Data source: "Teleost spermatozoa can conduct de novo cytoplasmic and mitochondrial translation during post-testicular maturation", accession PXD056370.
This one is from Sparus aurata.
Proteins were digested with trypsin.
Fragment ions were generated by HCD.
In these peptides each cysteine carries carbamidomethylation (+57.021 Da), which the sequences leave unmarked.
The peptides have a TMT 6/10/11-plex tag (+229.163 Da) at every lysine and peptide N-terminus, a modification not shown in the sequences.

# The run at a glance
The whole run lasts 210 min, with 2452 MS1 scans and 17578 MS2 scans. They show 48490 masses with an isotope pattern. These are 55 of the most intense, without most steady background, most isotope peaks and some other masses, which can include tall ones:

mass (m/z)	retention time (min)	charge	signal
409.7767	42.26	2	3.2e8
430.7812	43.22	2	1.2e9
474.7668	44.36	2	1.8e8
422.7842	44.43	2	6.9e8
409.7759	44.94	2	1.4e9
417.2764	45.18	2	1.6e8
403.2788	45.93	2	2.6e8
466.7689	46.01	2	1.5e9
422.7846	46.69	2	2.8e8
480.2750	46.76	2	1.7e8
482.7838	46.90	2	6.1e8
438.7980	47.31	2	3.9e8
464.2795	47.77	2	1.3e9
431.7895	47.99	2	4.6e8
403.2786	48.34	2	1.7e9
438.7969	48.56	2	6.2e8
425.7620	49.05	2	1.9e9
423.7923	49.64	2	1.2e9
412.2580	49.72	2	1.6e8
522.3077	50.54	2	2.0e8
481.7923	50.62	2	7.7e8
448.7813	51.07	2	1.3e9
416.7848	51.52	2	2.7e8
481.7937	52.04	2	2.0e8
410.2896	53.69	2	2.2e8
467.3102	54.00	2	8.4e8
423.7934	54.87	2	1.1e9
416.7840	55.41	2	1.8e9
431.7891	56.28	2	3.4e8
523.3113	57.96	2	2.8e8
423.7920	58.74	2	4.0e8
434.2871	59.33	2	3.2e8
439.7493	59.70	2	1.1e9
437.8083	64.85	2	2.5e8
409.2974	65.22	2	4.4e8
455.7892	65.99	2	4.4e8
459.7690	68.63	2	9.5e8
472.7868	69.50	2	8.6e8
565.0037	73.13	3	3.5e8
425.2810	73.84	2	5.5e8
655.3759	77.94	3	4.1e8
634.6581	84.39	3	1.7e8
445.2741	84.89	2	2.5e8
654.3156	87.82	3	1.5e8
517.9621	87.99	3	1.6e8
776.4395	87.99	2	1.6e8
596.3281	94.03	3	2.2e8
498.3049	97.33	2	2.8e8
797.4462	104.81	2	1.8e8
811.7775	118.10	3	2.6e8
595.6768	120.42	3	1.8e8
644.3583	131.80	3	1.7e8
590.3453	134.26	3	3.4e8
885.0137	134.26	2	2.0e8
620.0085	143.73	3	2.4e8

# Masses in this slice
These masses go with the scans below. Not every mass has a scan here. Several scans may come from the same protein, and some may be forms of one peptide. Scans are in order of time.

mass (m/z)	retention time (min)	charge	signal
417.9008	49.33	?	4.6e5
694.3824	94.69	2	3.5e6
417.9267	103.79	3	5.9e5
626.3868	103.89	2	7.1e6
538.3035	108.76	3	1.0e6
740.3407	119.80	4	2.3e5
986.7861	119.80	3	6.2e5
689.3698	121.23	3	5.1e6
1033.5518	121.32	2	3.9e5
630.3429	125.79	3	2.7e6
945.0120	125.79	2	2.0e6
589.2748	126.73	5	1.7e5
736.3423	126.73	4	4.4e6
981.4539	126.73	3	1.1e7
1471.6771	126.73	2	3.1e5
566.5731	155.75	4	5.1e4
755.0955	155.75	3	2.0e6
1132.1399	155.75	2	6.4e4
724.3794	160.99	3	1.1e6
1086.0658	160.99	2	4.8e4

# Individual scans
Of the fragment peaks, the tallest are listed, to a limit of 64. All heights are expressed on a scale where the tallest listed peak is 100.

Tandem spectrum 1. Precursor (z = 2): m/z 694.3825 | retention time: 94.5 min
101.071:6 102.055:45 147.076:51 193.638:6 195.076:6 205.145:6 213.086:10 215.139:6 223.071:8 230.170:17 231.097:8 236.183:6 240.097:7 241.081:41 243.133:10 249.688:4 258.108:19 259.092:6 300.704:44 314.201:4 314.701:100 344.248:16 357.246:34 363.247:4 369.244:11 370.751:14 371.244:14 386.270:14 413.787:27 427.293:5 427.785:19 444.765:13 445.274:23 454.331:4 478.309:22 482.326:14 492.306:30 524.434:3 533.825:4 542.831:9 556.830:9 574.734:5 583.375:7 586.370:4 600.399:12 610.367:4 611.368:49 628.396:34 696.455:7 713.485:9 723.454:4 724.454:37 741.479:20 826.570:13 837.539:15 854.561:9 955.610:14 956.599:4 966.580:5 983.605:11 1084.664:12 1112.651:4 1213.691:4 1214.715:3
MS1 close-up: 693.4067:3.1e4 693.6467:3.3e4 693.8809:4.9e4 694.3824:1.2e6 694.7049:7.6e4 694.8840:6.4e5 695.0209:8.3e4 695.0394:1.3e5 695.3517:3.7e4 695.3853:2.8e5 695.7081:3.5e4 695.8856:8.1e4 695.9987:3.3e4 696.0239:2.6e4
Likeliest peptide: RLEILEEEQ 0.99
Annotated peaks: imm Q at 101.071, imm E at 102.055, y1 at 147.076, cleaved tag at 230.170, y2-H2O at 258.108, y2-NH3 at 259.092, b4++ at 371.244, b1 at 386.270, b5++ at 427.785, b2-NH3 at 482.326, b6++ at 492.306, b7++ at 556.830, a3 at 600.399, b3-NH3 at 611.368, b3 at 628.396, a4 at 713.485, b4-NH3 at 724.454, b4 at 741.479, a5 at 826.570, b5-NH3 at 837.539, b5 at 854.561, a6 at 955.610, a6 isotope at 956.599, b6-NH3 at 966.580, b6 at 983.605, a7 at 1084.664, b7 at 1112.651

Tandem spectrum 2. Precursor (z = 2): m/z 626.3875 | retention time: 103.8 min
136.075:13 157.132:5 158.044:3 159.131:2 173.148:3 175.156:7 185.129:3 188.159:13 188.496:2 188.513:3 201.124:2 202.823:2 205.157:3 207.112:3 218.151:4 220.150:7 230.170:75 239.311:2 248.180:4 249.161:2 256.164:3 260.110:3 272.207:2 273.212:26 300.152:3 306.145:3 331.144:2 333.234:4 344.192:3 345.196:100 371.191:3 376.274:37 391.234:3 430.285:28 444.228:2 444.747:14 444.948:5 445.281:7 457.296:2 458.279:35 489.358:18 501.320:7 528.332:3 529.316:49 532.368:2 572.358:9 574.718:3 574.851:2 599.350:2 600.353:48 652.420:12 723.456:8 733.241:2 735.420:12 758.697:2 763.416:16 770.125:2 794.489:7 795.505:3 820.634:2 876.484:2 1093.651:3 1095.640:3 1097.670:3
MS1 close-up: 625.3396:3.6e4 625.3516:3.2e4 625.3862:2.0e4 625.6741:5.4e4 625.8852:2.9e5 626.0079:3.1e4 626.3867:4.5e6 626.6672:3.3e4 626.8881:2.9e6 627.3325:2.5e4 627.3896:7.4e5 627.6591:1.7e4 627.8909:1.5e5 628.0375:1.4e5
Likeliest peptide: DIAAYIK 0.90
Annotated peaks: imm Y at 136.075, int IA-CO at 157.132, int IA at 185.129, cleaved tag at 230.170, int IAA at 256.164, int AAY at 306.145, b1 at 345.196, y1 at 376.274, a2 at 430.285, b2 at 458.279, y2 at 489.358, a3 at 501.320, b3 at 529.316, a4 at 572.358, b4 at 600.353, y3 at 652.420, y4 at 723.456, a5 at 735.420, b5 at 763.416, y5 at 794.489, y5 isotope at 795.505

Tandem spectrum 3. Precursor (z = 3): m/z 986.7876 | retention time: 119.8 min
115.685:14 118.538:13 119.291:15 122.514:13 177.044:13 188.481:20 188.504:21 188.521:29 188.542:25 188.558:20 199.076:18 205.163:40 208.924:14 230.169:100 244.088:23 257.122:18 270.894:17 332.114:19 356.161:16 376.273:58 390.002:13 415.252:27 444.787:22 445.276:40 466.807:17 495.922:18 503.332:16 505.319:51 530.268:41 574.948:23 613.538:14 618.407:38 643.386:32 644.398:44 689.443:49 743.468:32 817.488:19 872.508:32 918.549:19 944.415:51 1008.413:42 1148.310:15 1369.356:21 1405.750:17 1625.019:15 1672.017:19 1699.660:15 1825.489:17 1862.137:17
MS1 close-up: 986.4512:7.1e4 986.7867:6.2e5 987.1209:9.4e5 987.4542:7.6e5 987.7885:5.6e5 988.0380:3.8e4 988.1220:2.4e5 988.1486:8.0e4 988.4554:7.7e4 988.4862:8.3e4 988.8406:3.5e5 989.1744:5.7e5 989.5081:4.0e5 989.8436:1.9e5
Likeliest peptide: NADM[Oxidation]SEDMQQDAVECATQALEK 0.90
Annotated peaks: cleaved tag at 230.169, int SED at 332.114, y1 at 376.273, b2 at 415.252, y2 at 505.319, b3 at 530.268, y3 at 618.407, y4 at 689.443, y5 at 817.488, y6 at 918.549, b7-CH4SO at 944.415, b7 at 1008.413

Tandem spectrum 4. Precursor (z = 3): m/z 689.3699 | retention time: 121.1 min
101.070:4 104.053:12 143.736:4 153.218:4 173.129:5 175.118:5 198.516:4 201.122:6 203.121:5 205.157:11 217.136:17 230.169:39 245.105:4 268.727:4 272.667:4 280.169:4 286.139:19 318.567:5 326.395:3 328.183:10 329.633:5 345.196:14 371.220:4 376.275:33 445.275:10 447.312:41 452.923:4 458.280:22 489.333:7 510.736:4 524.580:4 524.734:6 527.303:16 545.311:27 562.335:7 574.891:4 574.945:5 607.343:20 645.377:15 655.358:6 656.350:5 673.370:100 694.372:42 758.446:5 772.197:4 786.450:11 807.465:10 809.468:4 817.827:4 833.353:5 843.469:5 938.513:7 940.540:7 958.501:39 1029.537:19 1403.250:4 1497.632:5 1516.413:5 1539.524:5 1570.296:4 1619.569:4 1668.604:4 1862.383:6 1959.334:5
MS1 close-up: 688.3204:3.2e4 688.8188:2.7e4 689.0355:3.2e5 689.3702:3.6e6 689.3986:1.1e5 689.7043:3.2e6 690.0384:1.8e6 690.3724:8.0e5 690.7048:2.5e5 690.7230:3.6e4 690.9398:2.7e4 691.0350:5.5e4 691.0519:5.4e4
Likeliest peptide: DLSQIGDAVMISCAK 0.99
Annotated peaks: imm Q at 101.070, imm M at 104.053, int LS-CO at 173.129, int LS at 201.122, cleaved tag at 230.169, int IGD at 286.139, b1 at 345.196, y1 at 376.275, y2 at 447.312, b2 at 458.280, b3-H2O at 527.303, b3 at 545.311, y3 at 607.343, a4 at 645.377, b4-H2O at 655.358, b4-NH3 at 656.350, b4 at 673.370, y4 at 694.372, b5 at 786.450, y5 at 807.465, b6 at 843.469, b7 at 958.501, b8 at 1029.537

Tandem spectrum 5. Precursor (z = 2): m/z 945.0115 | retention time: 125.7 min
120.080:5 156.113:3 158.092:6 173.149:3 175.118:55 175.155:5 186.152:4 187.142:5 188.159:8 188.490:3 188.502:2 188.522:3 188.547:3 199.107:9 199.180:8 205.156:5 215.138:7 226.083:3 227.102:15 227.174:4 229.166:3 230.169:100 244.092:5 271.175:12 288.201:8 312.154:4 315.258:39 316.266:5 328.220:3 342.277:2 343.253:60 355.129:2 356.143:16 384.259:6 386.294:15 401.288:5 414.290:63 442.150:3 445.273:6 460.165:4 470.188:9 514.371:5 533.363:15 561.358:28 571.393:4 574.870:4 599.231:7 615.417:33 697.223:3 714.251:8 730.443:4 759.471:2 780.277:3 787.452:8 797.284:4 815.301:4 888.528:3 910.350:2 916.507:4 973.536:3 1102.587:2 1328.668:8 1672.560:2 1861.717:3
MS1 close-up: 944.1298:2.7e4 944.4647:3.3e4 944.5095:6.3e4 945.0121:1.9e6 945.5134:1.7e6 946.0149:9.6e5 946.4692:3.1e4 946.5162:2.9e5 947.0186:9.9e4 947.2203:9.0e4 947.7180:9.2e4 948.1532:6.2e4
Likeliest peptide: LAFPEENEDTLLLR 0.99
Annotated peaks: imm F at 120.080, y1-NH3 at 158.092, y1 at 175.118, int TL-CO at 187.142, int PE-CO at 199.107, int LL-CO at 199.180, int TL at 215.138, int EN-H2O at 226.083, int PE at 227.102, int LL at 227.174, cleaved tag at 230.169, int EN at 244.092, y2-NH3 at 271.175, y2 at 288.201, a1 at 315.258, a1 isotope at 316.266, int TLL at 328.220, b1 at 343.253, int PEE at 356.143, y3-NH3 at 384.259, a2 at 386.294, y3 at 401.288, b2 at 414.290, int NEDT at 460.165, int PEEN at 470.188, y4 at 514.371, a3 at 533.363, b3 at 561.358, int PEENE at 599.231, y5 at 615.417, int PEENED at 714.251, y6 at 730.443, b5 at 787.452, y8 at 973.536, y11 at 1328.668

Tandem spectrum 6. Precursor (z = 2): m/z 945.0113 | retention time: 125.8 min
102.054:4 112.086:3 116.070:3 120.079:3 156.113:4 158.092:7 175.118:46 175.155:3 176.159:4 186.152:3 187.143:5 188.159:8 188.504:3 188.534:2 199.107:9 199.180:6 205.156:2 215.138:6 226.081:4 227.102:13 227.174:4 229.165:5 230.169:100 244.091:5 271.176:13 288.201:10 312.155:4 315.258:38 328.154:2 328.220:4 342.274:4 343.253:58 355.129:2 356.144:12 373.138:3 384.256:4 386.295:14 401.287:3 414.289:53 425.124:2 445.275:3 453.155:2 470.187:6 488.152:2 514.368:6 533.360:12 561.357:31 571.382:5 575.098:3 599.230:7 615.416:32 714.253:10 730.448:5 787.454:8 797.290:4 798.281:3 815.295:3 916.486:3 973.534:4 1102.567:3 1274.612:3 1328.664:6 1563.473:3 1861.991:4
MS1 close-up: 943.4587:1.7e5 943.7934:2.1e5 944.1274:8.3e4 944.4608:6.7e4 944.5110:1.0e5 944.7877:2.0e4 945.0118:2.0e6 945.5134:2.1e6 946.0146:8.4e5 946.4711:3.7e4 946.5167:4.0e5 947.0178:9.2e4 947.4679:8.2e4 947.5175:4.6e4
The same precursor as scan 5 and at about the same time. Shared peaks include scan 5's y1, y2, y3, y4, y5, y6, y8 and y11.
Likeliest peptide: LAFPEENEDTLLLR 0.99
Annotated peaks: imm E at 102.054, imm R-NH3 at 112.086, imm F at 120.079, y1-NH3 at 158.092, y1 at 175.118, int TL-CO at 187.143, int PE-CO at 199.107, int LL-CO at 199.180, int TL at 215.138, int EN-H2O at 226.081, int PE at 227.102, int LL at 227.174, cleaved tag at 230.169, int EN at 244.091, y2-NH3 at 271.176, y2 at 288.201, a1 at 315.258, int TLL at 328.220, b1 at 343.253, int EEN-H2O at 355.129, int PEE at 356.144, int EEN at 373.138, y3-NH3 at 384.256, a2 at 386.295, y3 at 401.287, b2 at 414.289, int PEEN at 470.187, y4 at 514.368, a3 at 533.360, b3 at 561.357, int PEENE at 599.230, y5 at 615.416, int PEENED at 714.253, y6 at 730.448, b5 at 787.454, b6 at 916.486, y8 at 973.534, y9 at 1102.567, b9 at 1274.612, y11 at 1328.664

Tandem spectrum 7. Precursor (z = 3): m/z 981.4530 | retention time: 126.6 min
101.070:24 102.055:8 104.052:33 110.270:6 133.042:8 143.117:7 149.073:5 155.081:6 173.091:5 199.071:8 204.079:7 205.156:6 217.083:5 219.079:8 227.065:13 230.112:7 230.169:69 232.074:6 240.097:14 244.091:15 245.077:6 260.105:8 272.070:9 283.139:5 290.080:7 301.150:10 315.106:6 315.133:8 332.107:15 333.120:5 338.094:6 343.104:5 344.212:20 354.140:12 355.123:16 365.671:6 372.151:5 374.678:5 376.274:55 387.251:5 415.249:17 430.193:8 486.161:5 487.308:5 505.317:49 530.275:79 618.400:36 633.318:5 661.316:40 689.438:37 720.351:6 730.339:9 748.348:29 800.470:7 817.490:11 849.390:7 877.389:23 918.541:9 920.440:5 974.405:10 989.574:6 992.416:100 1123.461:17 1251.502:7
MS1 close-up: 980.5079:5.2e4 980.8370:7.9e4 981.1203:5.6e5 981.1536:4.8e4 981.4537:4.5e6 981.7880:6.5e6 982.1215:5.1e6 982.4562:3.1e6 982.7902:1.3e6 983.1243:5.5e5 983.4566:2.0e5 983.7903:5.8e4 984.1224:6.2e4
Against scan 3, the neutral mass is about 16.00 Da lighter. Shared peaks include scan 3's b2, b3, y1, y2, y3, y4, y5 and y6. Moved by the same mass: that scan's b7 to 992.416.
Likeliest peptide: NADMSEDMQQDAVECATQALEK 0.99
Annotated peaks: imm Q at 101.070, imm E at 102.055, imm M at 104.052, imm C(cam) at 133.042, int AT-H2O at 155.081, int AT at 173.091, int SE-H2O at 199.071, int CA-CO at 204.079, int SE at 217.083, int MS at 219.079, int ED-H2O at 227.065, int TQ at 230.112, cleaved tag at 230.169, int CA at 232.074, int QD at 244.091, int ED at 245.077, int MQ at 260.105, int EC-H2O at 272.070, int ATQ-H2O at 283.139, int EC at 290.080, int ATQ at 301.150, int CAT-H2O at 315.106, int QDA at 315.133, int SED at 332.107, int CAT at 333.120, b1 at 344.212, int QQD at 372.151, y1 at 376.274, a2 at 387.251, b2 at 415.249, y2-H2O at 487.308, y2 at 505.317, b3 at 530.275, y3 at 618.400, a4 at 633.318, b4 at 661.316, y4 at 689.438, a5 at 720.351, b5-H2O at 730.339, b5 at 748.348, y5-NH3 at 800.470, y5 at 817.490, a6 at 849.390, b6 at 877.389, y6 at 918.541, b7-H2O at 974.405, y7 at 989.574, b7 at 992.416, b8 at 1123.461

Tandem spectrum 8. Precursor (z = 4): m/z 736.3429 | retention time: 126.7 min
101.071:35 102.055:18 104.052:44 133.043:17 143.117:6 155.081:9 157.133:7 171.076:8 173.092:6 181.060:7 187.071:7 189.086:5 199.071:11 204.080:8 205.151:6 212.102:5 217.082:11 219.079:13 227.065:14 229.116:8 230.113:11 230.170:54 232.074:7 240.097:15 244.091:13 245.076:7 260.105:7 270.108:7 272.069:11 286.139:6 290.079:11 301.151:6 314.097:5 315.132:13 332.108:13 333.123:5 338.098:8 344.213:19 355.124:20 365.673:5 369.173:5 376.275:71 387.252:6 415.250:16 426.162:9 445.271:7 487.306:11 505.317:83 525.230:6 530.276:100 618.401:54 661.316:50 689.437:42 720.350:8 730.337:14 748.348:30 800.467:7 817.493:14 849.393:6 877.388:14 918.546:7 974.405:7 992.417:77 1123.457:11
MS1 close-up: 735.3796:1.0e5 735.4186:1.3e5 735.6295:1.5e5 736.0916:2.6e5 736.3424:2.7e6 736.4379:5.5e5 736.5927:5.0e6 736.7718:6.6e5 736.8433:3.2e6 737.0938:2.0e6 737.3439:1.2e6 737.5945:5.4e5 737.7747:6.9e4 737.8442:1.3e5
Same neutral mass as scan 7, in a different charge state and at about the same time. Recurring here: that scan's b7, b8, y1, y2, y3, y4, y5 and y6.
Likeliest peptide: NADMSEDMQQDAVECATQALEK 0.99
Annotated peaks: imm Q at 101.071, imm E at 102.055, imm M at 104.052, imm C(cam) at 133.043, int AT-H2O at 155.081, int AT at 173.092, int AD at 187.071, int SE-CO at 189.086, int SE-H2O at 199.071, int CA-CO at 204.080, int TQ-H2O at 212.102, int SE at 217.082, int MS at 219.079, int ED-H2O at 227.065, int VE at 229.116, int TQ at 230.113, cleaved tag at 230.170, int CA at 232.074, int QD at 244.091, int ED at 245.076, int MQ at 260.105, int EC-H2O at 272.069, int DAV at 286.139, int EC at 290.079, int ATQ at 301.151, int SED-H2O at 314.097, int QDA at 315.132, int SED at 332.108, int CAT at 333.123, b1 at 344.213, y1 at 376.275, a2 at 387.252, b2 at 415.250, y2-H2O at 487.306, y2 at 505.317, b3 at 530.276, y3 at 618.401, b4 at 661.316, y4 at 689.437, a5 at 720.350, b5-H2O at 730.337, b5 at 748.348, y5-NH3 at 800.467, y5 at 817.493, a6 at 849.393, b6 at 877.388, y6 at 918.546, b7-H2O at 974.405, b7 at 992.417, b8 at 1123.457

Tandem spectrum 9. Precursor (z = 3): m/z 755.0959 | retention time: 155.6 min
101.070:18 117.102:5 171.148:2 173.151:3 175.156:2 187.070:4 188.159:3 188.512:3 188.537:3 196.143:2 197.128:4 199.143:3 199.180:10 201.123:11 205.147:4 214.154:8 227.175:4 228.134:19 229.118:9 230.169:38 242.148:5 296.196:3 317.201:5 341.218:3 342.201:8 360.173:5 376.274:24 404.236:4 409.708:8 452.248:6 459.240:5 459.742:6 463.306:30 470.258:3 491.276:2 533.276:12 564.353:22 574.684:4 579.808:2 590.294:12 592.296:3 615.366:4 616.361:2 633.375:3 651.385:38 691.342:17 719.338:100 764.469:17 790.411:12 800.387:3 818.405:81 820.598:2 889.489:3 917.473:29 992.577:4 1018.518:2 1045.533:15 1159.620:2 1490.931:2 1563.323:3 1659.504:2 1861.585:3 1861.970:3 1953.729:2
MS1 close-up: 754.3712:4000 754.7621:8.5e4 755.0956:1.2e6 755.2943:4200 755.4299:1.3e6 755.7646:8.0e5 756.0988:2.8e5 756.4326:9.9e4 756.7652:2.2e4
Likeliest peptide: SSEGEVVQLLDIISTSK 0.99
Annotated peaks: imm Q at 101.070, int VV-CO at 171.148, int EG at 187.070, int VV at 199.143, int LL-CO at 199.180, int IS at 201.123, int QL-CO at 214.154, int LL at 227.175, int VQ at 228.134, int EV at 229.118, cleaved tag at 230.169, int QL at 242.148, b1 at 317.201, int VQL at 341.218, int LLD at 342.201, y1 at 376.274, b2 at 404.236, y2 at 463.306, int QLLD at 470.258, b3 at 533.276, y3 at 564.353, b4 at 590.294, y4-H2O at 633.375, y4 at 651.385, a5 at 691.342, b5 at 719.338, y5 at 764.469, a6 at 790.411, b6 at 818.405, a7 at 889.489, b7 at 917.473, y7 at 992.577, b8 at 1045.533

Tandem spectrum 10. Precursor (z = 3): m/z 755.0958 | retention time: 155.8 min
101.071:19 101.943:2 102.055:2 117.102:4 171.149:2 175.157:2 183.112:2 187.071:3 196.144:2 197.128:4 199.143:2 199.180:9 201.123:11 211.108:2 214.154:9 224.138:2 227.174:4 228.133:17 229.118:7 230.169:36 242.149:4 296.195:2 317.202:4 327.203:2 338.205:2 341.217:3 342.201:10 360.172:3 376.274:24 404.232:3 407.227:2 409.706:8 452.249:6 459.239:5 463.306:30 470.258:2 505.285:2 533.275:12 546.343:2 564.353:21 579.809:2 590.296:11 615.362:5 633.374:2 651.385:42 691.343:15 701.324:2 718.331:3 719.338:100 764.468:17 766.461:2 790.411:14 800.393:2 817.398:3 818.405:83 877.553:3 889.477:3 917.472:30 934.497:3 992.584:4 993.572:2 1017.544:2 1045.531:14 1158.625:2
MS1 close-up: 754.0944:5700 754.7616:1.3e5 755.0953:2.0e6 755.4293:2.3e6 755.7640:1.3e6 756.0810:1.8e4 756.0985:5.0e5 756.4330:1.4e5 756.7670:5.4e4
Same precursor as scan 9 and at about the same time. Shared peaks include that scan's b7, b8, y1, y2, y3, y4, y5 and y7.
Likeliest peptide: SSEGEVVQLLDIISTSK 0.99
Annotated peaks: imm Q at 101.071, imm E at 102.055, int VV-CO at 171.149, int IS-H2O at 183.112, int EG at 187.071, int VV at 199.143, int LL-CO at 199.180, int IS at 201.123, int EV-H2O at 211.108, int QL-CO at 214.154, int LL at 227.174, int VQ at 228.133, int EV at 229.118, cleaved tag at 230.169, int QL at 242.149, b1 at 317.202, int VVQ at 327.203, int VQL at 341.217, int LLD at 342.201, y1 at 376.274, b2 at 404.232, y2 at 463.306, int QLLD at 470.258, a3 at 505.285, b3 at 533.275, y3-H2O at 546.343, y3 at 564.353, b4 at 590.296, y4-H2O at 633.374, y4 at 651.385, a5 at 691.343, b5-H2O at 701.324, b5 at 719.338, y5 at 764.468, a6 at 790.411, b6-H2O at 800.393, b6 at 818.405, y6 at 877.553, a7 at 889.477, b7 at 917.472, y7 at 992.584, y7 isotope at 993.572, a8 at 1017.544, b8 at 1045.531, b9 at 1158.625

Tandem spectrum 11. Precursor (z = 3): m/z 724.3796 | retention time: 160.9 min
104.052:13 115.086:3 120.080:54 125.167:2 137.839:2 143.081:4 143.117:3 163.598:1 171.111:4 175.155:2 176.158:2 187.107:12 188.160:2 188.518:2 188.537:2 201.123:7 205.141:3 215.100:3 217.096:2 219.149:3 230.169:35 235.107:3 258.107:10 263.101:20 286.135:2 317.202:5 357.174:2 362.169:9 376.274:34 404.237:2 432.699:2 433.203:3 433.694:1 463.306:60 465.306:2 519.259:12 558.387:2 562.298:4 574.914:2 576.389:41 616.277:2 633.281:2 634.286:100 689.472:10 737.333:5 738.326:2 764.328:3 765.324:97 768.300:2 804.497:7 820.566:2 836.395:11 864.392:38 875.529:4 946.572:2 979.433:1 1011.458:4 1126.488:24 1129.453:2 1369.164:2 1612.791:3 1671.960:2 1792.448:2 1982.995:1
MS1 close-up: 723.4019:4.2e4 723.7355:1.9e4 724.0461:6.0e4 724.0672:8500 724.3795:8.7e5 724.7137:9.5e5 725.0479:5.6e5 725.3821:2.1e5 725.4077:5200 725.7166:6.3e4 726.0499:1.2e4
Likeliest peptide: SSDDMVFDVAADILSK 0.99
Annotated peaks: imm M at 104.052, int AA-CO at 115.086, imm F at 120.080, int AA at 143.081, int VA-CO at 143.117, int VA at 171.111, int DV-CO at 187.107, int LS at 201.123, int DV at 215.100, cleaved tag at 230.169, int FD-CO at 235.107, int AAD at 258.107, int FD at 263.101, int DVA at 286.135, b1 at 317.202, int DVAA at 357.174, int VFD at 362.169, y1 at 376.274, b2 at 404.237, int FDVA at 433.203, y2 at 463.306, b3 at 519.259, y3-H2O at 558.387, y3 at 576.389, b4-H2O at 616.277, b4 at 634.286, y4 at 689.472, a5 at 737.333, a5 isotope at 738.326, b5 at 765.324, y5 at 804.497, a6 at 836.395, b6 at 864.392, y6 at 875.529, y7 at 946.572, b7 at 1011.458, b8 at 1126.488

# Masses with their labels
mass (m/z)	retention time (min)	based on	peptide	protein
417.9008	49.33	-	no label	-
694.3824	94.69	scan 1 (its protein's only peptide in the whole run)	RLEILEEEQ	USP14 (rests on one peptide)
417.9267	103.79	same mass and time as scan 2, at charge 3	DIAAYIK	dynll1
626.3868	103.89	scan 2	DIAAYIK	dynll1
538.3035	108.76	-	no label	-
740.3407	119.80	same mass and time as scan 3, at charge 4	NADM[Oxidation]SEDMQQDAVECATQALEK	dynll1
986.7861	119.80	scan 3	NADM[Oxidation]SEDMQQDAVECATQALEK	dynll1
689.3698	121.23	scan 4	DLSQIGDAVMISCAK	PCNA
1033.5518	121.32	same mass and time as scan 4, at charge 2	DLSQIGDAVMISCAK	PCNA
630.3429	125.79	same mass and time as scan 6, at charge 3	LAFPEENEDTLLLR	DNAH7
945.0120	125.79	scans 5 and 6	LAFPEENEDTLLLR	DNAH7
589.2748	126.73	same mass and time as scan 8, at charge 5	NADMSEDMQQDAVECATQALEK	dynll1
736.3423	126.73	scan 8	NADMSEDMQQDAVECATQALEK	dynll1
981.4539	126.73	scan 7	NADMSEDMQQDAVECATQALEK	dynll1
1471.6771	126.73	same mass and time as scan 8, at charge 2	NADMSEDMQQDAVECATQALEK	dynll1
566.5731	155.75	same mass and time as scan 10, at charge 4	SSEGEVVQLLDIISTSK	DNAH7
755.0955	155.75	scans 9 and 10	SSEGEVVQLLDIISTSK	DNAH7
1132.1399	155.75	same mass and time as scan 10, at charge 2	SSEGEVVQLLDIISTSK	DNAH7
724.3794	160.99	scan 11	SSDDMVFDVAADILSK	DNAH7
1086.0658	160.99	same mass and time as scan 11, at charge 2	SSDDMVFDVAADILSK	DNAH7

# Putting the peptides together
- Scans 2, 3, 7 and 8: 2 peptides of Dynein light chain (dynll1, A0A671YLY3). These scans cover residues 10-31 and 37-43 of its 89 residues.
- Scans 5, 6, 9, 10 and 11: 3 peptides of Dynein axonemal heavy chain 7 (DNAH7, A0A671W003). These scans cover residues 1003-1019, 1401-1414 and 3624-3639 of its 3904 residues.